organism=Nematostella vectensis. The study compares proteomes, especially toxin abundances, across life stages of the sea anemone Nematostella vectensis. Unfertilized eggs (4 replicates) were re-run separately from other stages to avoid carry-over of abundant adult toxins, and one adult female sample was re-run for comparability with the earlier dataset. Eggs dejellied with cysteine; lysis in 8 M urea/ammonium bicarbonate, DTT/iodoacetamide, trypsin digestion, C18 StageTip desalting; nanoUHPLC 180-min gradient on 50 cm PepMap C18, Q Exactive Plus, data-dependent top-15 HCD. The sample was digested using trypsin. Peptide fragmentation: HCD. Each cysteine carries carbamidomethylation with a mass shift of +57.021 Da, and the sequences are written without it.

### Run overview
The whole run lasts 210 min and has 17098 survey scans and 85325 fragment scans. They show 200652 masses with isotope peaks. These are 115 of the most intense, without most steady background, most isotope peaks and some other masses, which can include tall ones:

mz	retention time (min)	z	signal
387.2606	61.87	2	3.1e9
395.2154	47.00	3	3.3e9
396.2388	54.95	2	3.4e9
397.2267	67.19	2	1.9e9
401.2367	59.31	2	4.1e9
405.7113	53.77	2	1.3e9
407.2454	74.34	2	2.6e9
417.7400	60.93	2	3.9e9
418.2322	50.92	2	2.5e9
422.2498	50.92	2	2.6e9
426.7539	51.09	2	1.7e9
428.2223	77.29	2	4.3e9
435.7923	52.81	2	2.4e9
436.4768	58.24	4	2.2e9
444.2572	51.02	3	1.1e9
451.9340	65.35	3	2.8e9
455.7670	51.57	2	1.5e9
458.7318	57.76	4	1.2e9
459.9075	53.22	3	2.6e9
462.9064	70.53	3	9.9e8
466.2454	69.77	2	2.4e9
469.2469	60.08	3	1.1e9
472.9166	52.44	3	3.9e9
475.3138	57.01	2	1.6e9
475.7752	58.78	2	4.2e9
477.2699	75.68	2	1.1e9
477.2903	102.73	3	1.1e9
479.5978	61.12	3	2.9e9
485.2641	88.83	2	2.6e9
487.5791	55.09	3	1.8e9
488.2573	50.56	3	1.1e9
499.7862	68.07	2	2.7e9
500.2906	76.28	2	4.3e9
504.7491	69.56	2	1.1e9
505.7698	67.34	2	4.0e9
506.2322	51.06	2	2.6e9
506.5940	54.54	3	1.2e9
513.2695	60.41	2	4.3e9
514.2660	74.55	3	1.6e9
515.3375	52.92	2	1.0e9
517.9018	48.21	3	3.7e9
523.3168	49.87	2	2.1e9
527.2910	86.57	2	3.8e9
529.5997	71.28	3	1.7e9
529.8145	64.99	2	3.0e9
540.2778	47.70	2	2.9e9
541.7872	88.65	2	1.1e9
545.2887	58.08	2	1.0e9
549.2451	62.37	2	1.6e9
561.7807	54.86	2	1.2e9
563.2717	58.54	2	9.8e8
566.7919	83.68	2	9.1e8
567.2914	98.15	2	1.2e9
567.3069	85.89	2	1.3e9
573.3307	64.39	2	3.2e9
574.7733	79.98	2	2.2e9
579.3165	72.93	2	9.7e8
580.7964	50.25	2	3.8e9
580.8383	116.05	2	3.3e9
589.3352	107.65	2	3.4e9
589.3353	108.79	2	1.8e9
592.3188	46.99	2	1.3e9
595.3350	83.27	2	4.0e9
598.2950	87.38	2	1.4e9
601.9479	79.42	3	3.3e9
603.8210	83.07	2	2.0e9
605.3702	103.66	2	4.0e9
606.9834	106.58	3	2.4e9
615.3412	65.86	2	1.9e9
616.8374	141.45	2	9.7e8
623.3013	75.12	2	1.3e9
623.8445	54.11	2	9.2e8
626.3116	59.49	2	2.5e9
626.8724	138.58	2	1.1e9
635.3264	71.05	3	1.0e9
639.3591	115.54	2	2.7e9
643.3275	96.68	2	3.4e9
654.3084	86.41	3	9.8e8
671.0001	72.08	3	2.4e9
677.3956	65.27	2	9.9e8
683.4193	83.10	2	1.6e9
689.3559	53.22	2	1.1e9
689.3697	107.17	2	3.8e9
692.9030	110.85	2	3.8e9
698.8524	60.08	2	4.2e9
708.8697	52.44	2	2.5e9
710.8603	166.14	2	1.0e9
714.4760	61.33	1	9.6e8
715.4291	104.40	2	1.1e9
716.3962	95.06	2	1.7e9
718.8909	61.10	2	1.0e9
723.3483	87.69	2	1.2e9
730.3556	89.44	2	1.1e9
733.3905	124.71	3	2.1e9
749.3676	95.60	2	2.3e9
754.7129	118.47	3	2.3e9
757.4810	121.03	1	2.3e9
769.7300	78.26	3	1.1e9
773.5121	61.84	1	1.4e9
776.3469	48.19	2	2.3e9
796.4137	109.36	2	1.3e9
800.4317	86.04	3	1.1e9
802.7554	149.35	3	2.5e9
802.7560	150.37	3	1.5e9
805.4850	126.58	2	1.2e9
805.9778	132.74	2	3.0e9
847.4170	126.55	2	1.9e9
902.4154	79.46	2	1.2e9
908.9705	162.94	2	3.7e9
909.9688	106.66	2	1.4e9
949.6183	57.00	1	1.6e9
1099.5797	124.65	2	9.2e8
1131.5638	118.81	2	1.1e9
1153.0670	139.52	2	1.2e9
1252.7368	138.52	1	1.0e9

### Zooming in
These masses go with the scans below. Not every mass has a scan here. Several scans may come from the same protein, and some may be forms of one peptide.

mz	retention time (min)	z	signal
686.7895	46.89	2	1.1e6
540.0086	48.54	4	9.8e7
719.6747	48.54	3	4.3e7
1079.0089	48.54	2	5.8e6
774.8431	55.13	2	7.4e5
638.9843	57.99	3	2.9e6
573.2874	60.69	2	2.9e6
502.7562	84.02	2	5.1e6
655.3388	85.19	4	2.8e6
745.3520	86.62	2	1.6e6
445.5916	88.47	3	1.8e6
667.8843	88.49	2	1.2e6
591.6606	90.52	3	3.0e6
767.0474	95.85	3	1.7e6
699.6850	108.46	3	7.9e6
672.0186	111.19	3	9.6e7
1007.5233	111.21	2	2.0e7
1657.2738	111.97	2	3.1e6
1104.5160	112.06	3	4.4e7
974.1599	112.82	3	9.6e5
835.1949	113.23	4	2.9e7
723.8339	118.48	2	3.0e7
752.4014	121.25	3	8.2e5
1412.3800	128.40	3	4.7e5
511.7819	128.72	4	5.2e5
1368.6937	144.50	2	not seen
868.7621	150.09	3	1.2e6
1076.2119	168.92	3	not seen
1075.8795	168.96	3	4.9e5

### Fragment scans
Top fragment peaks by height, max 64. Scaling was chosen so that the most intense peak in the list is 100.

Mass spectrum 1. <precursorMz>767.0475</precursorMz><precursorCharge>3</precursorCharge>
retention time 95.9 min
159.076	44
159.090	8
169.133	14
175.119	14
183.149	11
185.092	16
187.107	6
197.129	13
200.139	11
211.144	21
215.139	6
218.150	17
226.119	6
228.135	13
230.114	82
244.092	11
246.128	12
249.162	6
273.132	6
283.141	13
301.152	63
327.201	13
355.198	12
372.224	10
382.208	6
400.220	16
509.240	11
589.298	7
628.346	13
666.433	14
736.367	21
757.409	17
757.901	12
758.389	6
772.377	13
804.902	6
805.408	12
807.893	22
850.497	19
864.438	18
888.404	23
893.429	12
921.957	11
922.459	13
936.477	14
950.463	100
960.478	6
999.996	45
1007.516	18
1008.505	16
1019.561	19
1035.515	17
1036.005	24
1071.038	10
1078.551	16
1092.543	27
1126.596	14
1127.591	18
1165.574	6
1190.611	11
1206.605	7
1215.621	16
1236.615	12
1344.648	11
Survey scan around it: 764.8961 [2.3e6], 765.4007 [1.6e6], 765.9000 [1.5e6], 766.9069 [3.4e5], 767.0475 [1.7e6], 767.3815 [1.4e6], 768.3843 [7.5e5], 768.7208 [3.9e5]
Possible identities: {"SAAAVGDLAQAEHAATVFQQDAK": "very high"}
Source protein: Vinculin (NEMVEDRAFT_v1g211668, A7SFY1)
Identified fragments:
| m/z | ion |
|---|---|
| 218.150 | y2 |
| 589.298 | y5 |
| 736.367 | y6 |
| 936.477 | y8 |
| 1007.516 | y9 |
| 1078.551 | y10 |
| 1215.621 | y11 |
| 1344.648 | y12 |
| 772.377 | y14++ |
| 807.893 | y15++ |
| 864.438 | y16++ |
| 921.957 | y17++ |
| 950.463 | y18++ |
| 999.996 | y19++ |
| 1035.515 | y20++ |
| 1071.038 | y21++ |
| 159.076 | b2 |
| 230.114 | b3 |
| 301.152 | b4 |
| 400.220 | b5 |
| 200.139 | y2-H2O |
| 283.141 | b4-H2O |
| 382.208 | b5-H2O |
| 372.224 | a5 |
| 228.135 | internal AVG |
| 244.092 | internal QD |
| 922.459 | y17++ 13C |

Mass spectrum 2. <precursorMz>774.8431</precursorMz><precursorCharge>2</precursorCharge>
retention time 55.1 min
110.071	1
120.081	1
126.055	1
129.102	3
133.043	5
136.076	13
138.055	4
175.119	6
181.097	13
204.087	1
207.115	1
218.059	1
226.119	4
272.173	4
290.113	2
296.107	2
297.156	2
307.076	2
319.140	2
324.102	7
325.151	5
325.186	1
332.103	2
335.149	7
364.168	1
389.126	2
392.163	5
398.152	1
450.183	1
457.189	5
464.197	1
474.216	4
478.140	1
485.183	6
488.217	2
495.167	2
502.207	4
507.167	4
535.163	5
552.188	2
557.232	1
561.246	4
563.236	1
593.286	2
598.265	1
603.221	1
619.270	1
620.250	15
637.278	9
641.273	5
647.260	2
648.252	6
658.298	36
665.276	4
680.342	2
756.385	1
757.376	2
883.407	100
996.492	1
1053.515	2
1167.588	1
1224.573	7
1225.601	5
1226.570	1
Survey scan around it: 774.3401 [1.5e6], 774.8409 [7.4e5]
Possible identities: not identified

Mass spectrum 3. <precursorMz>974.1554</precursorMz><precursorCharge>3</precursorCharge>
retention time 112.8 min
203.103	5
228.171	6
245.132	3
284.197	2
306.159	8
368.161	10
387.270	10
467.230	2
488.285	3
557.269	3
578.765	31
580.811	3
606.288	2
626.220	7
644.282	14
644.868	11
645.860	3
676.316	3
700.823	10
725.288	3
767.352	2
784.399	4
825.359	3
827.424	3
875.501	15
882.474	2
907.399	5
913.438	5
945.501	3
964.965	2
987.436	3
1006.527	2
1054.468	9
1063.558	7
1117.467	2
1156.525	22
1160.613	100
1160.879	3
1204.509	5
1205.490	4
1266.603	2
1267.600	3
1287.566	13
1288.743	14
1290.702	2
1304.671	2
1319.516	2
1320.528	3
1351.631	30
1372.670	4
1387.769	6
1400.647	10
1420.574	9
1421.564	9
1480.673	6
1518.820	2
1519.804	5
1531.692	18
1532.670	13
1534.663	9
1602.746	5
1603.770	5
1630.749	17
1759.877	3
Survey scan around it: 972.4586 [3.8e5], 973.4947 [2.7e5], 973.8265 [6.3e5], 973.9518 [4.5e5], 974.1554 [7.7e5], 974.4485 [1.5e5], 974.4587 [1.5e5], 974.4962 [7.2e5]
Possible identities: {"AVDRDVQEGADMLMVKPGMPYLDIVR with an M+2 precursor": "very high"}
Source protein: Delta-aminolevulinic acid dehydratase (NEMVEDRAFT_v1g171543, A7SKC3)
Identified fragments:
| m/z | ion |
|---|---|
| 387.270 | y3 |
| 875.501 | y7 |
| 1006.527 | y8 |
| 1063.558 | y9 |
| 1160.613 | y10 |
| 580.811 | y10++ |
| 644.868 | y11++ |
| 1387.769 | y12 |
| 1518.820 | y13 |
| 557.269 | b5 |
| 784.399 | b7 |
| 913.438 | b8 |
| 1156.525 | b11 |
| 578.765 | b11++ |
| 1287.566 | b12 |
| 644.282 | b12++ |
| 1400.647 | b13 |
| 700.823 | b13++ |
| 1531.692 | b14 |
| 1630.749 | b15 |
| 1266.603 | b23++ |
| 1372.670 | b25++ |
| 228.171 | internal VK |
| 245.132 | internal ML |

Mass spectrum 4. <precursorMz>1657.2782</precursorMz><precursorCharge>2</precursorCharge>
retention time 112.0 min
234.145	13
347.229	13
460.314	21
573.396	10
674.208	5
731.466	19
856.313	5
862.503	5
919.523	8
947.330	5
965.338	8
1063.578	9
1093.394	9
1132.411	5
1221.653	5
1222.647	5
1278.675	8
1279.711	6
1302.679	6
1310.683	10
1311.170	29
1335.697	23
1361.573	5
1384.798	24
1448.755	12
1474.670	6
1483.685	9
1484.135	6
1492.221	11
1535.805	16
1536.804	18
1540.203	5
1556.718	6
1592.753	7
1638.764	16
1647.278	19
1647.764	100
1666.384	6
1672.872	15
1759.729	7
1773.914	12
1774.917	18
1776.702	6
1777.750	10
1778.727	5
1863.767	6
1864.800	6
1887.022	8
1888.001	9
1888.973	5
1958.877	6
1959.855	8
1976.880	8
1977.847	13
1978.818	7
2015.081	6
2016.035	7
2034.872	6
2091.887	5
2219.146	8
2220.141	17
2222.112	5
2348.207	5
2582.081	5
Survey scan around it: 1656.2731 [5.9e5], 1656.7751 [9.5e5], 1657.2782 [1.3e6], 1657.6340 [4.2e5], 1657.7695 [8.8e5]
Possible identities: {"EAESCDCIQGFQ(deam)LTHSLGGGTGSGMGTLLISK with an M+1 precursor": "low", "EAESCDCIQGFQLTHSLGGGTGSGMGTLLISK with an M+2 precursor": "very low", "EAESCDCLQGFQLTHSLGGGTGSGMGTLLISK with an M+2 precursor": "very low"}
Source protein: Tubulin beta chain (NEMVEDRAFT_v1g167737, A7S8I3)
Identified fragments, assuming the first:
| m/z | ion |
|---|---|
| 234.145 | y2 |
| 347.229 | y3 |
| 460.314 | y4 |
| 573.396 | y5 |
| 731.466 | y7 |
| 862.503 | y8 |
| 919.523 | y9 |
| 1063.578 | y11 |
| 1221.653 | y13 |
| 1278.675 | y14 |
| 1335.697 | y15 |
| 1448.755 | y16 |
| 1535.805 | y17 |
| 1672.872 | y18 |
| 1773.914 | y19 |
| 1887.022 | y20 |
| 2016.035 | y21 |
| 2220.141 | y23 |
| 2348.207 | y24 |
| 1311.170 | y26++ |
| 1492.221 | y29++ |
| 1556.718 | y30++ |
| 965.338 | b8 |
| 1093.394 | b9 |
| 1777.750 | b15 |
| 1977.847 | b17 |
| 2034.872 | b18 |
| 2091.887 | b19 |
| 2582.081 | b25 |
| 1540.203 | b30++ |
| 1222.647 | y25-NH3++ |
| 1483.685 | y29-NH3++ |
| 674.208 | b6-H2O |
| 947.330 | b8-H2O |
| 1132.411 | b10-H2O |
| 1759.729 | b15-H2O |
| 1959.855 | b17-H2O |
| 1361.573 | b27-H2O++ |
| 1474.670 | b29-H2O++ |
| 1647.764 | precursor-H2O++ |
| 1536.804 | y17 13C |
| 1774.917 | y19 13C |

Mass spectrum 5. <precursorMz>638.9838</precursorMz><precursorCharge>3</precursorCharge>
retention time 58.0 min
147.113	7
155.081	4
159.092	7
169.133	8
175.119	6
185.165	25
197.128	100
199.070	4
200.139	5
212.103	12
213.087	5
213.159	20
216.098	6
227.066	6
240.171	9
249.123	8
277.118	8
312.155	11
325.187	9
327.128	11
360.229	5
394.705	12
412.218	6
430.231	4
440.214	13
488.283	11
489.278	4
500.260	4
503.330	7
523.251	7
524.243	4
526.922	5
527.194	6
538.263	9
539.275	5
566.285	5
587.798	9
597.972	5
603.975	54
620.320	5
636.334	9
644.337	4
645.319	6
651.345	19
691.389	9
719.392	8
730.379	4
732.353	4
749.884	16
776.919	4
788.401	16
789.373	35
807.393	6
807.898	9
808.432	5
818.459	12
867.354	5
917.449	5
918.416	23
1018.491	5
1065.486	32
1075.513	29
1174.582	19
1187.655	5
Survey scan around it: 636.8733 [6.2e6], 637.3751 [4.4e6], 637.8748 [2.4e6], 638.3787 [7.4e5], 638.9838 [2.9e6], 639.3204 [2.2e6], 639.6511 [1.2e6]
Possible identities: no peptide assigned

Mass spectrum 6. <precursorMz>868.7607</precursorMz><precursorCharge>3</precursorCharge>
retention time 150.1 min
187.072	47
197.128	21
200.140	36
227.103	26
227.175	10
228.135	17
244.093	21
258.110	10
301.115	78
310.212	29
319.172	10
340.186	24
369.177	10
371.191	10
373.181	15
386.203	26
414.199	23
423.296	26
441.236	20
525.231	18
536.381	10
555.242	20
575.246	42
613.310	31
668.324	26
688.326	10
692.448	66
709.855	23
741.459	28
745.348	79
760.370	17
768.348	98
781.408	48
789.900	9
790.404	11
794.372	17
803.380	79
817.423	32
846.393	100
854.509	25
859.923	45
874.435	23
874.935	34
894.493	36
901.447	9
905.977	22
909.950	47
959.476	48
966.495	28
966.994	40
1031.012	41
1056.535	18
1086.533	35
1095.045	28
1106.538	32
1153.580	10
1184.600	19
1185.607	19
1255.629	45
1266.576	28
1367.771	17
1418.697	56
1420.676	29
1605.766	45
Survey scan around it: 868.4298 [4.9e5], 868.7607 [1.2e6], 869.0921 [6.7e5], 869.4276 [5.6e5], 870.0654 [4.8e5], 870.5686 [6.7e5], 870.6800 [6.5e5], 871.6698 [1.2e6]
Possible identities: {"GENIQELADTIYANTDKLFFGSR with an M+2 precursor": "high", "GENIQ(deam)ELADTIYANTDKLFFGSR with an M+1 precursor": "very low"}
Deamidation and a 13C precursor both add about 1 Da.
Source protein: Deoxyribonuclease TATDN1 (NEMVEDRAFT_v1g81932, A7RI60)
Identified fragments, assuming the first:
| m/z | ion |
|---|---|
| 319.172 | y3 |
| 613.310 | y5 |
| 1255.629 | y11 |
| 709.855 | y12++ |
| 874.435 | y15++ |
| 909.950 | y16++ |
| 966.495 | y17++ |
| 1031.012 | y18++ |
| 1095.045 | y19++ |
| 187.072 | b2 |
| 301.115 | b3 |
| 414.199 | b4 |
| 1184.600 | b11 |
| 1418.697 | b13 |
| 901.447 | y16-NH3++ |
| 1086.533 | y19-NH3++ |
| 525.231 | b5-NH3 |
| 386.203 | a4 |
| 371.191 | internal IQE |
| 874.935 | y15++ 13C |
| 966.994 | y17++ 13C |
| 1185.607 | b11 13C |

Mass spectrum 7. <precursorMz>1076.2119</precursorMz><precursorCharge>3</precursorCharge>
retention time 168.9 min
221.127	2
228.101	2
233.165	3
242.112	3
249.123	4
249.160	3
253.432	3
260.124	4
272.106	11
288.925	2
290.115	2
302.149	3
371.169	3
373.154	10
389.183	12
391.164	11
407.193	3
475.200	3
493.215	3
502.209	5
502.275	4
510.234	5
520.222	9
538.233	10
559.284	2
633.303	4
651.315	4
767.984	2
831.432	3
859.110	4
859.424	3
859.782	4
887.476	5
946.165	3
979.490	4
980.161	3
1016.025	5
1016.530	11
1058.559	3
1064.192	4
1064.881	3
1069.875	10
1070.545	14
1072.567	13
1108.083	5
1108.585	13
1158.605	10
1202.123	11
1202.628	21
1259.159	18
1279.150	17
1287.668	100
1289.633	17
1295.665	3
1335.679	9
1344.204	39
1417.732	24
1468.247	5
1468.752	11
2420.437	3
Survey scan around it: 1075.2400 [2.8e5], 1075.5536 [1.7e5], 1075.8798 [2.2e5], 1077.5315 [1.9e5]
Possible identities: {"MSATFIGNSTAIQELFKRISEQFTAMFR with an M+2 precursor": "high"}
Source protein: Tubulin beta chain (NEMVEDRAFT_v1g167737, A7S8I3)
Identified fragments:
| m/z | ion |
|---|---|
| 887.476 | y14++ |
| 1016.025 | y16++ |
| 1072.567 | y17++ |
| 1108.083 | y18++ |
| 1158.605 | y19++ |
| 1202.123 | y20++ |
| 1259.159 | y21++ |
| 1287.668 | y22++ |
| 1344.204 | y23++ |
| 1417.732 | y24++ |
| 1468.247 | y25++ |
| 290.115 | b3 |
| 391.164 | b4 |
| 538.233 | b5 |
| 651.315 | b6 |
| 1279.150 | y22-NH3++ |
| 1335.679 | y23-NH3++ |
| 272.106 | b3-H2O |
| 373.154 | b4-H2O |
| 520.222 | b5-H2O |
| 633.303 | b6-H2O |
| 510.234 | a5 |
| 1069.875 | precursor-NH3+++ |
| 221.127 | internal TF-CO |
| 242.112 | internal SAT-H2O |
| 249.123 | internal TF |
| 260.124 | internal SAT |
| 407.193 | internal SATF |
| 1016.530 | y16++ 13C |
| 1108.585 | y18++ 13C |
| 1202.628 | y20++ 13C |
| 1468.752 | y25++ 13C |

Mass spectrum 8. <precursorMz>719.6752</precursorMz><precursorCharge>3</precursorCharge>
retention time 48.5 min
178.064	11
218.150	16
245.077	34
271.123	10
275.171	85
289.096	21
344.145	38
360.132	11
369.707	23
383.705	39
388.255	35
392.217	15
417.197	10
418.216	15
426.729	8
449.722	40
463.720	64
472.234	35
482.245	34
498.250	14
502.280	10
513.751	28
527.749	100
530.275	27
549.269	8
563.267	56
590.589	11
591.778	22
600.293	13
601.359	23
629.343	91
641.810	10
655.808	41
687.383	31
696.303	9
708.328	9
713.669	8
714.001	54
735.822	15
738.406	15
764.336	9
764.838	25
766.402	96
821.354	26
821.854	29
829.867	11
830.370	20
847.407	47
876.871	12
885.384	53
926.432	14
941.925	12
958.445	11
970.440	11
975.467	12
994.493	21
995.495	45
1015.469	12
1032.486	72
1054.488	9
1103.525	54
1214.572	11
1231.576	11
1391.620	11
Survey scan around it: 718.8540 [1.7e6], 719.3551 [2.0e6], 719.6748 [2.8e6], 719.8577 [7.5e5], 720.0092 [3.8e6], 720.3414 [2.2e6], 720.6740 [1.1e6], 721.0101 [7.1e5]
Possible identities: {"MREIVHCQAGQCGNQIGAK": "very high"}
Source protein: Tubulin beta chain (NEMVEDRAFT_v1g167737, A7S8I3)
Identified fragments:
| m/z | ion |
|---|---|
| 218.150 | y2 |
| 275.171 | y3 |
| 388.255 | y4 |
| 687.383 | y7 |
| 847.407 | y8 |
| 975.467 | y9 |
| 1032.486 | y10 |
| 1103.525 | y11 |
| 1231.576 | y12 |
| 1391.620 | y13 |
| 764.838 | y14++ |
| 530.275 | b4 |
| 629.343 | b5 |
| 766.402 | b6 |
| 383.705 | b6++ |
| 926.432 | b7 |
| 463.720 | b7++ |
| 1054.488 | b8 |
| 527.749 | b8++ |
| 563.267 | b9++ |
| 591.778 | b10++ |
| 655.808 | b11++ |
| 735.822 | b12++ |
| 764.336 | b13++ |
| 821.354 | b14++ |
| 885.384 | b15++ |
| 941.925 | b16++ |
| 970.440 | b17++ |
| 958.445 | y9-NH3 |
| 1015.469 | y10-NH3 |
| 271.123 | b2-NH3 |
| 876.871 | b15-NH3++ |
| 502.280 | a4 |
| 738.406 | a6 |
| 713.669 | precursor-H2O+++ |
| 714.001 | precursor-NH3+++ |
| 289.096 | internal CQ |
| 360.132 | internal CQA |
| 821.854 | b14++ 13C |

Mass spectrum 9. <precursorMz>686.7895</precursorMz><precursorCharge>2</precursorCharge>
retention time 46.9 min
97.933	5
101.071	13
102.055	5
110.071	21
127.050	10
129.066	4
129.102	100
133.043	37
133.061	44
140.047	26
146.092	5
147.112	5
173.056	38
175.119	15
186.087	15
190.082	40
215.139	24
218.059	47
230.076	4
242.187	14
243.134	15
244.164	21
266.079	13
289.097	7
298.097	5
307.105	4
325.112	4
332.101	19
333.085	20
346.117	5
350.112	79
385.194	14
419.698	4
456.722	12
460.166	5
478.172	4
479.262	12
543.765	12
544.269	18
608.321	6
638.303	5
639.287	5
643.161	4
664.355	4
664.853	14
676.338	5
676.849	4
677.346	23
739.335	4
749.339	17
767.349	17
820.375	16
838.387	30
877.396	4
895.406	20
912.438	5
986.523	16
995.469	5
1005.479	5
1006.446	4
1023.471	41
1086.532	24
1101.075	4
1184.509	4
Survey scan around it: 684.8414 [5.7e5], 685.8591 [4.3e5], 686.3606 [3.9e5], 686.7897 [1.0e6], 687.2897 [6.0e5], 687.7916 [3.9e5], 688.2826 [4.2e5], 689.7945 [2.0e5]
Possible identities: {"EIVHCQAGQCGN": "very high"}
Source protein: Tubulin beta chain (NEMVEDRAFT_v1g167737, A7S8I3)
Identified fragments:
| m/z | ion |
|---|---|
| 133.061 | y1 |
| 190.082 | y2 |
| 350.112 | y3 |
| 478.172 | y4 |
| 243.134 | b2 |
| 479.262 | b4 |
| 639.287 | b5 |
| 767.349 | b6 |
| 838.387 | b7 |
| 419.698 | b7++ |
| 895.406 | b8 |
| 1023.471 | b9 |
| 173.056 | y2-NH3 |
| 332.101 | y3-H2O |
| 333.085 | y3-NH3 |
| 749.339 | b6-H2O |
| 820.375 | b7-H2O |
| 877.396 | b8-H2O |
| 1006.446 | b9-NH3 |
| 102.055 | a1 |
| 215.139 | a2 |
| 995.469 | a9 |
| 129.066 | internal AG |
| 186.087 | internal GQ |
| 218.059 | internal CG |
| 289.097 | internal CQ |
| 298.097 | internal HC |
| 346.117 | internal GQC |
| 101.071 | Q immonium |
| 110.071 | H immonium |
| 133.043 | C(cam) immonium |

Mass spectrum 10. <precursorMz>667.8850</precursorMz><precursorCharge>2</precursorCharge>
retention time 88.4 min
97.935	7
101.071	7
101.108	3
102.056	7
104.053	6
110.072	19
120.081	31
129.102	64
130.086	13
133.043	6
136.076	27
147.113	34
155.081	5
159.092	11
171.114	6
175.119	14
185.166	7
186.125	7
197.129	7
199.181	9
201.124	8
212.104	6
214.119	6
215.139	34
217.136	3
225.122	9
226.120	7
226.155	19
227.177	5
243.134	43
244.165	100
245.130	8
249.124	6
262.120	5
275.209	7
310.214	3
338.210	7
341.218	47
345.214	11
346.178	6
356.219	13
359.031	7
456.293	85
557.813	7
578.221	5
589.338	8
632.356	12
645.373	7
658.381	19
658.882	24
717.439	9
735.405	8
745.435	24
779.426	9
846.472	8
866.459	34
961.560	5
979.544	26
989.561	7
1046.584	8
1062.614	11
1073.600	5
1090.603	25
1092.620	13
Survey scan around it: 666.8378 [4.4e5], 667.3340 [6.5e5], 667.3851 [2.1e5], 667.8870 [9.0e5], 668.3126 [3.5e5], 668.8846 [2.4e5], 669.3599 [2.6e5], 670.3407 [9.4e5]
Possible identities: {"ELILSFDEIKK": "very high"}
Source protein: Ran GTPase-activating protein 1 (NEMVEDRAFT_v1g218953, A7SXB3)
Identified fragments:
| m/z | ion |
|---|---|
| 147.113 | y1 |
| 275.209 | y2 |
| 632.356 | y5 |
| 779.426 | y6 |
| 866.459 | y7 |
| 979.544 | y8 |
| 1092.620 | y9 |
| 243.134 | b2 |
| 356.219 | b3 |
| 129.102 | y1-H2O |
| 130.086 | y1-NH3 |
| 225.122 | b2-H2O |
| 338.210 | b3-H2O |
| 102.056 | a1 |
| 215.139 | a2 |
| 658.882 | precursor-H2O++ |
| 101.108 | K immonium |
| 120.081 | F immonium |

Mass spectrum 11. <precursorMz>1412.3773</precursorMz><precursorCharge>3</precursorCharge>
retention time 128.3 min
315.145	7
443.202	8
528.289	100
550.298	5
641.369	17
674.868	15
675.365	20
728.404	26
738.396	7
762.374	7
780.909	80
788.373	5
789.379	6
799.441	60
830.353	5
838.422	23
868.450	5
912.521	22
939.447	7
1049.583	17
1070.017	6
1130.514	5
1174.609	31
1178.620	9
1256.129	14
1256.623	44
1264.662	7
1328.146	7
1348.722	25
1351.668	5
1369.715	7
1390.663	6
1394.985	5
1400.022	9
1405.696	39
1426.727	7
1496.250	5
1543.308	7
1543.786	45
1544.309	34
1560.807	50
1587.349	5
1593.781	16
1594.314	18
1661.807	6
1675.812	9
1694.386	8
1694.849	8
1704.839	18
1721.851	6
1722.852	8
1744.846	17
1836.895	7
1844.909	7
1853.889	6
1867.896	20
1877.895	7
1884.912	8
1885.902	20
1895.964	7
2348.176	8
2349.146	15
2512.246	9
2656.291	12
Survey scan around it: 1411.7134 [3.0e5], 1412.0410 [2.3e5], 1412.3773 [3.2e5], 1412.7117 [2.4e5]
Possible identities: {"QWQSTNTSLTPHN(deam)LIYPLFISDDPDGLEHIASLPGQAR with an M+2 precursor": "high"}
Source protein: Delta-aminolevulinic acid dehydratase (NEMVEDRAFT_v1g171543, A7SKC3)
Identified fragments:
| m/z | ion |
|---|---|
| 528.289 | y5 |
| 641.369 | y6 |
| 728.404 | y7 |
| 799.441 | y8 |
| 912.521 | y9 |
| 1049.583 | y10 |
| 1178.620 | y11 |
| 1348.722 | y13 |
| 674.868 | y13++ |
| 1560.807 | y15 |
| 780.909 | y15++ |
| 838.422 | y16++ |
| 1877.895 | y18 |
| 939.447 | y18++ |
| 2348.176 | y22 |
| 1174.609 | y22++ |
| 1256.129 | y23++ |
| 1426.727 | y26++ |
| 1543.786 | y28++ |
| 1594.314 | y29++ |
| 1895.964 | y35++ |
| 315.145 | b2 |
| 443.202 | b3 |
| 1722.852 | b15 |
| 1885.902 | b16 |
| 1130.514 | b10-NH3 |
| 1704.839 | b15-H2O |
| 1867.896 | b16-H2O |
| 1328.146 | b23-H2O++ |
| 1744.846 | b31-NH3++ |
| 1844.909 | b33-NH3++ |
| 1694.849 | a15 |
| 1405.696 | precursor-H2O+++ |
| 675.365 | y13++ 13C |
| 1256.623 | y23++ 13C |

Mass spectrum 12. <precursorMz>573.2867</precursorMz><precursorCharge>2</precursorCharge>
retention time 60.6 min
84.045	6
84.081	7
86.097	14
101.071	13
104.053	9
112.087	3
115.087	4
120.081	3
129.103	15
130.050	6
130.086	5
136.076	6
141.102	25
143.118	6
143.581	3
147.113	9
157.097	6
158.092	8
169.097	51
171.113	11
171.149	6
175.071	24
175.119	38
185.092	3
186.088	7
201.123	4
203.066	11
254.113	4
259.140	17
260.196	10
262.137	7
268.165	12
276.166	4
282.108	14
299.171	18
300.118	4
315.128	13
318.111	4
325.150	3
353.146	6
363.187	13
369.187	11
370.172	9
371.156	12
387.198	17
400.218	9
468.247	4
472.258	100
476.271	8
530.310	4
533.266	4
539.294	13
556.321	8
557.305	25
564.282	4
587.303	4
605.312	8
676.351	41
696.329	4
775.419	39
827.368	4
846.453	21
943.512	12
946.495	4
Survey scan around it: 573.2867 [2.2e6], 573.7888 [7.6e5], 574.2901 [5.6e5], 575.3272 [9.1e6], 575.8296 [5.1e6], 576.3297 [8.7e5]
Possible identities: {"DSPAVAEITDK": "very high"}
Source protein: Uncharacterized protein (NEMVEDRAFT_v1g237917, A7RFR8)
Identified fragments:
| m/z | ion |
|---|---|
| 147.113 | y1 |
| 262.137 | y2 |
| 363.187 | y3 |
| 476.271 | y4 |
| 605.312 | y5 |
| 676.351 | y6 |
| 775.419 | y7 |
| 846.453 | y8 |
| 943.512 | y9 |
| 472.258 | y9++ |
| 203.066 | b2 |
| 300.118 | b3 |
| 371.156 | b4 |
| 129.103 | y1-H2O |
| 130.086 | y1-NH3 |
| 587.303 | y5-H2O |
| 282.108 | b3-H2O |
| 353.146 | b4-H2O |
| 175.071 | a2 |
| 564.282 | precursor-H2O++ |
| 141.102 | internal PA-CO |
| 143.118 | internal AV-CO |
| 157.097 | internal SP-CO |
| 169.097 | internal PA |
| 171.113 | internal AV |
| 185.092 | internal SP |
| 268.165 | internal PAV |
| 468.247 | internal PAVAE |
| 84.045 | E-H2O immonium |
| 84.081 | K-NH3 immonium |
| 86.097 | L/I immonium |
Looks chimeric with: DAMMYAAESR (2+), giving y1 175.119, b3 318.111, y5 533.266, y6 696.329, y7 827.368

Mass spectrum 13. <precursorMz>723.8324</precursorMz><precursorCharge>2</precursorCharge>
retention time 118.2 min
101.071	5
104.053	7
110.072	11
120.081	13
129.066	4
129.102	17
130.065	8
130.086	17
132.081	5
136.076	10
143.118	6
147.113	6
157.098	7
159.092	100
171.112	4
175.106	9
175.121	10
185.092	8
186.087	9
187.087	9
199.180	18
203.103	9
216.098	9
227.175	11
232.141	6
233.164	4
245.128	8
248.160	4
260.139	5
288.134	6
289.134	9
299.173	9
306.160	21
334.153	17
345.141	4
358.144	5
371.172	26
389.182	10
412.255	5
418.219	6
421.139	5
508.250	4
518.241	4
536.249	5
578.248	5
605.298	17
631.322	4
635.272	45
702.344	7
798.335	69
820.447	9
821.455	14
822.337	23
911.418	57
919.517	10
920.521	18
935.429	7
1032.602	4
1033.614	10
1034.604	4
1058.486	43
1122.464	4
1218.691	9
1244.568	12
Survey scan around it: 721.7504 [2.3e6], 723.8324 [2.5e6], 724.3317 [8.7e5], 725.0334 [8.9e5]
Possible identities: no peptide assigned

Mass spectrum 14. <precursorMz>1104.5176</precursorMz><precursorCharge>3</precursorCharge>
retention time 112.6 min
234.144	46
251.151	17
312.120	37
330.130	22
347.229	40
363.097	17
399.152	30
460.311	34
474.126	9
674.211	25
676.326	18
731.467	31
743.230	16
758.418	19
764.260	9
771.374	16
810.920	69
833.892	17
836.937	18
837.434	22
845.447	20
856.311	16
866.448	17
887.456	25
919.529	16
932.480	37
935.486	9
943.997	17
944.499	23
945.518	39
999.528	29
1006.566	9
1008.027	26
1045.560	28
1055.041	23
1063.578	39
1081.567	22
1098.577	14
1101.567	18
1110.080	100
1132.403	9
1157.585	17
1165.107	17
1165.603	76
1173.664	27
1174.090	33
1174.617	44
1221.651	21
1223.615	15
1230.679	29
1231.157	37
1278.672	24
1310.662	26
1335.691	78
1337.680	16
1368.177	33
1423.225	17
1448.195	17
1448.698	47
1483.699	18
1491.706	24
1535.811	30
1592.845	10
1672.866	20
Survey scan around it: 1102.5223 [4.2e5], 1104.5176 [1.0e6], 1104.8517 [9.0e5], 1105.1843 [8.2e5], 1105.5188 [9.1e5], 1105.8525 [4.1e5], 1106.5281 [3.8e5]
Possible identities: {"EAESCDCIQGFQLTHSLGGGTGSGMGTLLISK": "low", "EAESCDCLQGFQLTHSLGGGTGSGMGTLLISK": "low"}
Leucine and isoleucine cannot be told apart here.
Source protein: Tubulin beta chain (NEMVEDRAFT_v1g167737, A7S8I3)
Identified fragments, assuming the first:
| m/z | ion |
|---|---|
| 234.144 | y2 |
| 347.229 | y3 |
| 460.311 | y4 |
| 731.467 | y7 |
| 919.529 | y9 |
| 1006.566 | y10 |
| 1063.578 | y11 |
| 1221.651 | y13 |
| 1278.672 | y14 |
| 1335.691 | y15 |
| 1535.811 | y17 |
| 1672.866 | y18 |
| 836.937 | y18++ |
| 887.456 | y19++ |
| 943.997 | y20++ |
| 1008.027 | y21++ |
| 1081.567 | y22++ |
| 1110.080 | y23++ |
| 1310.662 | y26++ |
| 1368.177 | y27++ |
| 1448.195 | y28++ |
| 1491.706 | y29++ |
| 330.130 | b3 |
| 1045.560 | y11-H2O |
| 935.486 | y20-NH3++ |
| 999.528 | y21-NH3++ |
| 1101.567 | y23-NH3++ |
| 1165.107 | y24-H2O++ |
| 1165.603 | y24-NH3++ |
| 312.120 | b3-H2O |
| 399.152 | b4-H2O |
| 674.211 | b6-H2O |
| 1132.403 | b10-H2O |
| 363.097 | internal SCD |
| 837.434 | y18++ 13C |
| 944.499 | y20++ 13C |
| 1448.698 | y28++ 13C |

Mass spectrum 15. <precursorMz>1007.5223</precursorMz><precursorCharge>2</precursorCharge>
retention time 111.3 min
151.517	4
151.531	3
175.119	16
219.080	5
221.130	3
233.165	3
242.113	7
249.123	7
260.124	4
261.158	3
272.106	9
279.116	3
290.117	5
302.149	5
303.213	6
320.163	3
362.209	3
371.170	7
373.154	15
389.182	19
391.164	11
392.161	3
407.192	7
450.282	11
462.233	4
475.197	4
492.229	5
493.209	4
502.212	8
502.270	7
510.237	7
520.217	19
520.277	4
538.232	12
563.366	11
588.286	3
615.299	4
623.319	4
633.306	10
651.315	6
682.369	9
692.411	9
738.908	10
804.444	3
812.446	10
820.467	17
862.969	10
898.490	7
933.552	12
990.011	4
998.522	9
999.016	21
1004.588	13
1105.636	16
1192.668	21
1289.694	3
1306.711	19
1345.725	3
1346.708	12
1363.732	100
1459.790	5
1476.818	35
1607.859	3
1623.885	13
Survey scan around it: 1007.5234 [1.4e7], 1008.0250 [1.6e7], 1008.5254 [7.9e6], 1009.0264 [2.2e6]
Possible identities: {"MSATFIGNSTAIQELFKR": "very high"}
Source protein: Tubulin beta chain (NEMVEDRAFT_v1g167737, A7S8I3)
Identified fragments:
| m/z | ion |
|---|---|
| 175.119 | y1 |
| 303.213 | y2 |
| 450.282 | y3 |
| 563.366 | y4 |
| 692.411 | y5 |
| 820.467 | y6 |
| 933.552 | y7 |
| 1004.588 | y8 |
| 1105.636 | y9 |
| 1192.668 | y10 |
| 1306.711 | y11 |
| 1363.732 | y12 |
| 682.369 | y12++ |
| 1476.818 | y13 |
| 738.908 | y13++ |
| 1623.885 | y14 |
| 812.446 | y14++ |
| 862.969 | y15++ |
| 898.490 | y16++ |
| 219.080 | b2 |
| 290.117 | b3 |
| 391.164 | b4 |
| 538.232 | b5 |
| 651.315 | b6 |
| 1289.694 | y11-NH3 |
| 1345.725 | y12-H2O |
| 1346.708 | y12-NH3 |
| 1459.790 | y13-NH3 |
| 272.106 | b3-H2O |
| 373.154 | b4-H2O |
| 520.217 | b5-H2O |
| 633.306 | b6-H2O |
| 510.237 | a5 |
| 623.319 | a6 |
| 998.522 | precursor-H2O++ |
| 999.016 | precursor-NH3++ |
| 221.130 | internal TF-CO |
| 233.165 | internal FI-CO |
| 242.113 | internal SAT-H2O |
| 249.123 | internal TF |
| 260.124 | internal SAT |
| 261.158 | internal FI |
| 302.149 | internal ATF-H2O |
| 320.163 | internal ATF |
| 362.209 | internal TFI |
| 407.192 | internal SATF |

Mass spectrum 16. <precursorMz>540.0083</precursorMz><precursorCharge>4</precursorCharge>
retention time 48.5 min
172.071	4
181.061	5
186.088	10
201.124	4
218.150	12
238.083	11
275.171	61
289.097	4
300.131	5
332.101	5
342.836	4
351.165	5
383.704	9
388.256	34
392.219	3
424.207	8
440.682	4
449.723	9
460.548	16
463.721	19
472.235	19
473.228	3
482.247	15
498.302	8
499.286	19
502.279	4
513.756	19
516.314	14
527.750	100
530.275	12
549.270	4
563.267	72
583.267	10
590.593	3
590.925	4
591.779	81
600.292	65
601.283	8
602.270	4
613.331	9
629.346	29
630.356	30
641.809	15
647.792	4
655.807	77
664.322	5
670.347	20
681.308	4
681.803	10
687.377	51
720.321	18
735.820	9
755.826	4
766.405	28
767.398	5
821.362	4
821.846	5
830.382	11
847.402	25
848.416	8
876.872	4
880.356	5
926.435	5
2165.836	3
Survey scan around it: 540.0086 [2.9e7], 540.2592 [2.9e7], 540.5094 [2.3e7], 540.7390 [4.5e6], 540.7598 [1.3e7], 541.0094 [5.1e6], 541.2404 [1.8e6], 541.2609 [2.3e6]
The same neutral mass as scan 8, in a different charge state and at about the same time. Recurring here: scan 8's b11++, b12++, b14++, y2, y3, y4, y7 and y8.
Possible identities: {"MREIVHCQAGQCGNQIGAK": "very high"}
Source protein: Tubulin beta chain (NEMVEDRAFT_v1g167737, A7S8I3)
Identified fragments:
| m/z | ion |
|---|---|
| 218.150 | y2 |
| 275.171 | y3 |
| 388.256 | y4 |
| 516.314 | y5 |
| 630.356 | y6 |
| 687.377 | y7 |
| 847.402 | y8 |
| 424.207 | y8++ |
| 530.275 | b4 |
| 629.346 | b5 |
| 766.405 | b6 |
| 383.704 | b6++ |
| 926.435 | b7 |
| 463.721 | b7++ |
| 527.750 | b8++ |
| 563.267 | b9++ |
| 591.779 | b10++ |
| 655.807 | b11++ |
| 735.820 | b12++ |
| 821.362 | b14++ |
| 590.593 | b15+++ |
| 201.124 | y2-NH3 |
| 499.286 | y5-NH3 |
| 613.331 | y6-NH3 |
| 670.347 | y7-NH3 |
| 830.382 | y8-NH3 |
| 583.267 | b10-NH3++ |
| 755.826 | b13-NH3++ |
| 876.872 | b15-NH3++ |
| 502.279 | a4 |
| 172.071 | internal GN |
| 186.088 | internal GQ |
| 289.097 | internal CQ |
| 300.131 | internal GNQ |
| 332.101 | internal CGN |
| 498.302 | internal REIV |
| 590.925 | b15+++ 13C |

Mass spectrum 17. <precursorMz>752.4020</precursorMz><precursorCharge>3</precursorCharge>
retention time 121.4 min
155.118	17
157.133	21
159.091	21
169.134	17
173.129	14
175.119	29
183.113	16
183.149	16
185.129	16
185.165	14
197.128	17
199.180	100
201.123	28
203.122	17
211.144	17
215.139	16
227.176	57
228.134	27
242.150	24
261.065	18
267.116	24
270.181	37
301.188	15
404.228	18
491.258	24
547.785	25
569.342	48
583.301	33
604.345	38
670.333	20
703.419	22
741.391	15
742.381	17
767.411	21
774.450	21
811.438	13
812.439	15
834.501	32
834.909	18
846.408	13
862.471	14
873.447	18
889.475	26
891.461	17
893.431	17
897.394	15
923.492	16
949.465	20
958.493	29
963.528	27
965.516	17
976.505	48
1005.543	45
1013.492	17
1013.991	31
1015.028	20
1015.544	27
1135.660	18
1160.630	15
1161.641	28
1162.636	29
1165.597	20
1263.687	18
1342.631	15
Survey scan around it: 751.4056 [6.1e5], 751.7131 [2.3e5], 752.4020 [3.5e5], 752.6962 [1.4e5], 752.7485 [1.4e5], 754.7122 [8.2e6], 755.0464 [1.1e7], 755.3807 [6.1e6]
Possible identities: {"VRAEIPPAMEALSDAVISAGTR with an M+1 precursor": "very high"}
Source protein: Ran GTPase-activating protein 1 (NEMVEDRAFT_v1g218953, A7SXB3)
Identified fragments:
| m/z | ion |
|---|---|
| 175.119 | y1 |
| 404.228 | y4 |
| 491.258 | y5 |
| 604.345 | y6 |
| 703.419 | y7 |
| 774.450 | y8 |
| 889.475 | y9 |
| 976.505 | y10 |
| 1160.630 | y12 |
| 569.342 | b5 |
| 965.516 | b9 |
| 547.785 | b10++ |
| 1165.597 | b11 |
| 583.301 | b11++ |
| 958.493 | y10-H2O |
| 834.909 | y17-NH3++ |
| 891.461 | y18-NH3++ |
| 1161.641 | y12 13C |
| 1162.636 | y12 13C2 |

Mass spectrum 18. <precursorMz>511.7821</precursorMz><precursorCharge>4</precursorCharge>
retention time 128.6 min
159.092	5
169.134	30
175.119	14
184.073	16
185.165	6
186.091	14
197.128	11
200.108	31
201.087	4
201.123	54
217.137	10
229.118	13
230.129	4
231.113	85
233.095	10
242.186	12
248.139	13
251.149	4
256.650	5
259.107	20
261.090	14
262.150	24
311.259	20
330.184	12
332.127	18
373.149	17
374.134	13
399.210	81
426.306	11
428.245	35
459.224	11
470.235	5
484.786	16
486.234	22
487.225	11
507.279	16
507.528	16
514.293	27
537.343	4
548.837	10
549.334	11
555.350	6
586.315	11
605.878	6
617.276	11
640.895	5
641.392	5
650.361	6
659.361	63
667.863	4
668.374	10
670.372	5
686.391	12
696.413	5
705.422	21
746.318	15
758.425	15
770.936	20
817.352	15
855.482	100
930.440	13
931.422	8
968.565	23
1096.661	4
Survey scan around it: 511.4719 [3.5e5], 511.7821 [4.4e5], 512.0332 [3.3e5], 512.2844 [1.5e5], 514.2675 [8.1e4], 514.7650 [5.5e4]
Possible identities: {"QFDIMEALKLPVFLHSR": "very high"}
Source protein: Deoxyribonuclease TATDN1 (NEMVEDRAFT_v1g81932, A7RI60)
Identified fragments:
| m/z | ion |
|---|---|
| 175.119 | y1 |
| 262.150 | y2 |
| 399.210 | y3 |
| 200.108 | y3++ |
| 256.650 | y4++ |
| 659.361 | y5 |
| 330.184 | y5++ |
| 758.425 | y6 |
| 855.482 | y7 |
| 428.245 | y7++ |
| 968.565 | y8 |
| 484.786 | y8++ |
| 1096.661 | y9 |
| 548.837 | y9++ |
| 640.895 | y11++ |
| 705.422 | y12++ |
| 770.936 | y13++ |
| 514.293 | y13+++ |
| 696.413 | y12-H2O++ |
| 259.107 | b2-NH3 |
| 373.149 | b3-H2O |
| 374.134 | b3-NH3 |
| 486.234 | b4-H2O |
| 617.276 | b5-H2O |
| 746.318 | b6-H2O |
| 817.352 | b7-H2O |
| 930.440 | b8-H2O |
| 931.422 | b8-NH3 |
| 586.315 | b10-H2O++ |
| 248.139 | a2 |
| 507.279 | precursor-H2O++++ |
| 507.528 | precursor-NH3++++ |
| 169.134 | internal PV-CO |
| 197.128 | internal PV |
| 201.087 | internal EA |
| 201.123 | internal DI-CO |
| 229.118 | internal DI |
| 233.095 | internal ME-CO |
| 242.186 | internal LK |
| 251.149 | internal LH |
| 261.090 | internal ME |
| 332.127 | internal MEA |
| 426.306 | internal ALKL |
| 549.334 | y9++ 13C |
| 641.392 | y11++ 13C |

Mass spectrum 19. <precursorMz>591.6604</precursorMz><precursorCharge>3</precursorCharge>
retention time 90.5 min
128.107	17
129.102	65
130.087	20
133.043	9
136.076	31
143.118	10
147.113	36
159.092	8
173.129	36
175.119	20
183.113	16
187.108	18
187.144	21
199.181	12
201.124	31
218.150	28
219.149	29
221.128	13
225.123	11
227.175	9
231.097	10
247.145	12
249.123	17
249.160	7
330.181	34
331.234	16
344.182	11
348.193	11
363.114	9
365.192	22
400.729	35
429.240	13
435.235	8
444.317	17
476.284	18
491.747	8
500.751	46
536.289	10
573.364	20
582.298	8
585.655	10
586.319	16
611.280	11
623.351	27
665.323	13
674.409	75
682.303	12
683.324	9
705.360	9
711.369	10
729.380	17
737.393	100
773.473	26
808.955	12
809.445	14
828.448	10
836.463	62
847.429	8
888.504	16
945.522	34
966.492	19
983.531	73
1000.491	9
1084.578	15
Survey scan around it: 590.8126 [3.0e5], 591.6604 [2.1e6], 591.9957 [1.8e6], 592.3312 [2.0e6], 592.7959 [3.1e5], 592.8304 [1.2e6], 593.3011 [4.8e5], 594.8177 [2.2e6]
Possible identities: {"(ac)-SLKKDDVGDVTELLAK": "very high"}
Source protein: Ran GTPase-activating protein 1 (NEMVEDRAFT_v1g218953, A7SXB3)
Identified fragments:
| m/z | ion |
|---|---|
| 147.113 | y1 |
| 218.150 | y2 |
| 331.234 | y3 |
| 444.317 | y4 |
| 573.364 | y5 |
| 674.409 | y6 |
| 773.473 | y7 |
| 888.504 | y8 |
| 945.522 | y9 |
| 729.380 | b6 |
| 365.192 | b6++ |
| 828.448 | b7 |
| 1000.491 | b9 |
| 500.751 | b9++ |
| 665.323 | b12++ |
| 129.102 | y1-H2O |
| 130.087 | y1-NH3 |
| 201.124 | y2-NH3 |
| 225.123 | b2-H2O |
| 711.369 | b6-H2O |
| 491.747 | b9-H2O++ |
| 585.655 | precursor-H2O+++ |
| 344.182 | internal TEL |
Looks chimeric with: VTFVNFTVTR (2+), giving y1 175.119, b3 348.193, y4 476.284, y5 623.351, y6 737.393, y7 836.463, y8 983.531, y9 1084.578

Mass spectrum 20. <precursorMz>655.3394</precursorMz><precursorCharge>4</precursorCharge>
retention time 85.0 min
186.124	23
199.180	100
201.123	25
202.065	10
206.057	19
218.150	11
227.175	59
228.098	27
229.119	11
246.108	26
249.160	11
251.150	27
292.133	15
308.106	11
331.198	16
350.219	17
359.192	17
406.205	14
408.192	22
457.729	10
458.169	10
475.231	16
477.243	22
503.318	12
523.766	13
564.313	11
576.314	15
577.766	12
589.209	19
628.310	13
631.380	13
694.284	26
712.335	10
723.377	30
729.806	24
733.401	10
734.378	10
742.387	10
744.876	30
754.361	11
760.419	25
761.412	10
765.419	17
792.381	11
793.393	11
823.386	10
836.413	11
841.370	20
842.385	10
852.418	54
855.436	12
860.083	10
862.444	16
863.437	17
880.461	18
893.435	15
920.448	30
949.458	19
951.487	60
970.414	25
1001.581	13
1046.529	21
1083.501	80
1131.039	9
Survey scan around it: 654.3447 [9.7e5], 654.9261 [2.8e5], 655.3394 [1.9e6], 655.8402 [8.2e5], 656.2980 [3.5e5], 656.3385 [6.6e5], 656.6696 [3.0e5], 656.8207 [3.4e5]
Possible identities: {"IHVYDLNVNKYEPLCEQSVVAK": "very high"}
Source protein: Uncharacterized protein (NEMVEDRAFT_v1g190388, A7SJC7)
Identified fragments:
| m/z | ion |
|---|---|
| 218.150 | y2 |
| 503.318 | y5 |
| 631.380 | y6 |
| 760.419 | y7 |
| 920.448 | y8 |
| 251.150 | b2 |
| 350.219 | b3 |
| 628.310 | b5 |
| 855.436 | b7 |
| 744.876 | b12++ |
| 201.123 | y2-NH3 |
| 723.377 | b6-H2O |

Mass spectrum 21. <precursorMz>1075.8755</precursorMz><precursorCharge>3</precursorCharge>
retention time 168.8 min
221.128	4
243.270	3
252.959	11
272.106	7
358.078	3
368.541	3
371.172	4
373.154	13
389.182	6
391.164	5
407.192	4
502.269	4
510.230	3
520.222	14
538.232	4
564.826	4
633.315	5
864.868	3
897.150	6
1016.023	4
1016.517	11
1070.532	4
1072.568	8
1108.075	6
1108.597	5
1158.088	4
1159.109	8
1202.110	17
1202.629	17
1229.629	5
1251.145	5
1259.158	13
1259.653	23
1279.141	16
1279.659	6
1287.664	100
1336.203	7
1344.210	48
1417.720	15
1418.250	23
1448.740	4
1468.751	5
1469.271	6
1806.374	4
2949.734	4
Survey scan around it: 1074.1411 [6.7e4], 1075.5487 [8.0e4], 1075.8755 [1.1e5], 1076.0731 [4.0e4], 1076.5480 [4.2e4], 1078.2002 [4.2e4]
Possible identities: {"MSATFIGNSTAIQELFKRISEQFTAMFR with an M+1 precursor": "high"}
Source protein: Tubulin beta chain (NEMVEDRAFT_v1g167737, A7S8I3)
Identified fragments:
| m/z | ion |
|---|---|
| 1016.023 | y16++ |
| 1072.568 | y17++ |
| 1108.075 | y18++ |
| 1202.110 | y20++ |
| 1259.158 | y21++ |
| 1287.664 | y22++ |
| 1344.210 | y23++ |
| 1417.720 | y24++ |
| 391.164 | b4 |
| 538.232 | b5 |
| 1279.141 | y22-NH3++ |
| 272.106 | b3-H2O |
| 373.154 | b4-H2O |
| 520.222 | b5-H2O |
| 633.315 | b6-H2O |
| 407.192 | internal SATF |
| 1016.517 | y16++ 13C |
| 1259.653 | y21++ 13C |

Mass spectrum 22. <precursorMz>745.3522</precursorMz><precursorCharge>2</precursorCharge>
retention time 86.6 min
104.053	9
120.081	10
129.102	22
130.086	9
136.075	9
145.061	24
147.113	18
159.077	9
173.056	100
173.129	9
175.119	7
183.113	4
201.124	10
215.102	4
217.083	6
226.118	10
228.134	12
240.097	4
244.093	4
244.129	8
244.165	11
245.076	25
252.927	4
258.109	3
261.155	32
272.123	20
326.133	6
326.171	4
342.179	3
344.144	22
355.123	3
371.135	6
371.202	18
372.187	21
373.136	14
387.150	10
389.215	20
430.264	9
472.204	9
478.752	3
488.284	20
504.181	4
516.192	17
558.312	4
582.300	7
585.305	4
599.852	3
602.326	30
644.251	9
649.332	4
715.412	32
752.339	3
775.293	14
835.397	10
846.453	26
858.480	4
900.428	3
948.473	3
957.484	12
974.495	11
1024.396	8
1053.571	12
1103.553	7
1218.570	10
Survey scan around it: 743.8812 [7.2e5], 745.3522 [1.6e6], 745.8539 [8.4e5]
Possible identities: {"(carb)-EVDEQMLNVQNK": "high"}
Source protein: Tubulin beta chain (NEMVEDRAFT_v1g167737, A7S8I3)
Identified fragments:
| m/z | ion |
|---|---|
| 147.113 | y1 |
| 261.155 | y2 |
| 389.215 | y3 |
| 488.284 | y4 |
| 602.326 | y5 |
| 715.412 | y6 |
| 846.453 | y7 |
| 974.495 | y8 |
| 1103.553 | y9 |
| 1218.570 | y10 |
| 173.056 | b1 |
| 272.123 | b2 |
| 387.150 | b3 |
| 516.192 | b4 |
| 644.251 | b5 |
| 775.293 | b6 |
| 129.102 | y1-H2O |
| 130.086 | y1-NH3 |
| 371.202 | y3-H2O |
| 372.187 | y3-NH3 |
| 585.305 | y5-NH3 |
| 957.484 | y8-NH3 |
| 145.061 | a1 |
| 244.129 | a2 |
| 215.102 | internal VD |
| 217.083 | internal DE-CO |
| 228.134 | internal LN |
| 240.097 | internal EQ-H2O |
| 245.076 | internal DE |
| 258.109 | internal EQ |
| 326.133 | internal VDE-H2O |
| 342.179 | internal NVQ |
| 344.144 | internal VDE |
| 355.123 | internal DEQ-H2O |
| 373.136 | internal DEQ |
| 472.204 | internal VDEQ |
| 104.053 | M immonium |

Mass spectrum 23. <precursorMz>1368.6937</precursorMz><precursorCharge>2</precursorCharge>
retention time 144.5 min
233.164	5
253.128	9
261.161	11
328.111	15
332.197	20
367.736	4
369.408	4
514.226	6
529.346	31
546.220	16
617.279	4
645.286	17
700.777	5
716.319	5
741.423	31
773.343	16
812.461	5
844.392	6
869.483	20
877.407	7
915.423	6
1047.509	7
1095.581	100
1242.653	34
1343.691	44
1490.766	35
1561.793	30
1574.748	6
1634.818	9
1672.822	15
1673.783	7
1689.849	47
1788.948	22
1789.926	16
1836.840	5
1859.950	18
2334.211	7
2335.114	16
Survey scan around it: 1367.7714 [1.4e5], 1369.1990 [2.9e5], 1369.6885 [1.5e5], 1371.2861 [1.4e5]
Possible identities: {"IFAAPDDFAVQAFTFPEGAPDGILAR": "very high"}
Source protein: WD repeat and HMG-box DNA-binding protein 1 (NEMVEDRAFT_v1g20744, A7RUQ2)
Identified fragments:
| m/z | ion |
|---|---|
| 529.346 | y5 |
| 741.423 | y7 |
| 812.461 | y8 |
| 869.483 | y9 |
| 1095.581 | y11 |
| 1242.653 | y12 |
| 1343.691 | y13 |
| 1490.766 | y14 |
| 1561.793 | y15 |
| 1689.849 | y16 |
| 1788.948 | y17 |
| 1859.950 | y18 |
| 261.161 | b2 |
| 332.197 | b3 |
| 877.407 | b8 |
| 1047.509 | b10 |
| 1672.822 | y16-NH3 |
| 233.164 | a2 |
| 328.111 | internal PDD |
| 546.220 | internal PDDFA |
| 645.286 | internal PDDFAV |

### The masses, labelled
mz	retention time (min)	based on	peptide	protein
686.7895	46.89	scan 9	EIVHCQAGQCGN	Tubulin beta chain (A7S8I3)
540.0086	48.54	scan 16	MREIVHCQAGQCGNQIGAK	Tubulin beta chain (A7S8I3)
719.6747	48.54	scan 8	MREIVHCQAGQCGNQIGAK	Tubulin beta chain (A7S8I3)
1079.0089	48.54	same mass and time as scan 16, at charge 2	MREIVHCQAGQCGNQIGAK	Tubulin beta chain (A7S8I3)
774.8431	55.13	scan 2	no label	-
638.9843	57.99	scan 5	no label	-
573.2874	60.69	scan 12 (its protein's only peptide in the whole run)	DSPAVAEITDK	Uncharacterized protein (A7RFR8) (rests on one peptide)
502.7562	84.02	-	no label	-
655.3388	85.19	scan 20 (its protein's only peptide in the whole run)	IHVYDLNVNKYEPLCEQSVVAK	Uncharacterized protein (A7SJC7) (rests on one peptide)
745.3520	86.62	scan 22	(carb)-EVDEQMLNVQNK	Tubulin beta chain (A7S8I3)
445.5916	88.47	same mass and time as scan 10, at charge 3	ELILSFDEIKK	Ran GTPase-activating protein 1 (A7SXB3)
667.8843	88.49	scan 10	ELILSFDEIKK	Ran GTPase-activating protein 1 (A7SXB3)
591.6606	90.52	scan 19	(ac)-SLKKDDVGDVTELLAK	Ran GTPase-activating protein 1 (A7SXB3)
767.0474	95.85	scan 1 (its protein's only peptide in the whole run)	SAAAVGDLAQAEHAATVFQQDAK	Vinculin (A7SFY1) (rests on one peptide)
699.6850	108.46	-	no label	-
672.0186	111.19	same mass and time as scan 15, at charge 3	MSATFIGNSTAIQELFKR	Tubulin beta chain (A7S8I3)
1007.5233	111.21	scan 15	MSATFIGNSTAIQELFKR	Tubulin beta chain (A7S8I3)
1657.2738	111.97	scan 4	EAESCDCIQGFQ(deam)LTHSLGGGTGSGMGTLLISK with an M+1 precursor (I or L uncertain)	Tubulin beta chain (A7S8I3)
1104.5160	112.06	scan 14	EAESCDCIQGFQLTHSLGGGTGSGMGTLLISK (I or L uncertain)	Tubulin beta chain (A7S8I3)
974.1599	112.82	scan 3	AVDRDVQEGADMLMVKPGMPYLDIVR with an M+2 precursor	Delta-aminolevulinic acid dehydratase (A7SKC3)
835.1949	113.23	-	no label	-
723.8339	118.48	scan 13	no label	-
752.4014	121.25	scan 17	VRAEIPPAMEALSDAVISAGTR with an M+1 precursor	Ran GTPase-activating protein 1 (A7SXB3)
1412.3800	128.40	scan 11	QWQSTNTSLTPHN(deam)LIYPLFISDDPDGLEHIASLPGQAR with an M+2 precursor	Delta-aminolevulinic acid dehydratase (A7SKC3)
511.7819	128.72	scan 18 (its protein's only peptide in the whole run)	QFDIMEALKLPVFLHSR	Deoxyribonuclease TATDN1 (A7RI60) (rests on one peptide)
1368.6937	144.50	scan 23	IFAAPDDFAVQAFTFPEGAPDGILAR	WD repeat and HMG-box DNA-binding protein 1 (A7RUQ2)
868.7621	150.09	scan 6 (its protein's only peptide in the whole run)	GENIQELADTIYANTDKLFFGSR with an M+2 precursor	Deoxyribonuclease TATDN1 (A7RI60) (rests on one peptide)
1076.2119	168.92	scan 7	MSATFIGNSTAIQELFKRISEQFTAMFR with an M+2 precursor	Tubulin beta chain (A7S8I3)
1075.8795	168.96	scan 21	MSATFIGNSTAIQELFKRISEQFTAMFR with an M+1 precursor	Tubulin beta chain (A7S8I3)

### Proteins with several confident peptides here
- Scans 3 and 11: 2 peptides of Delta-aminolevulinic acid dehydratase (NEMVEDRAFT_v1g171543, A7SKC3). These scans cover residues 20-57 and 239-264 of its 321 residues.
- Scans 4, 7, 8, 9, 14, 15, 16, 21 and 22: 6 peptides of Tubulin beta chain (NEMVEDRAFT_v1g167737, A7S8I3). These scans cover residues 1-19, 123-154, 325-336 and 363-390 of its 446 residues.
- Scans 6 and 18: 2 peptides of Deoxyribonuclease TATDN1 (NEMVEDRAFT_v1g81932, A7RI60). These scans cover residues 125-141 and 267-289 of its 289 residues.
- Scans 10, 17 and 19: 3 peptides of Ran GTPase-activating protein 1 (NEMVEDRAFT_v1g218953, A7SXB3). These scans cover residues 2-17, 95-116 and 300-310 of its 355 residues.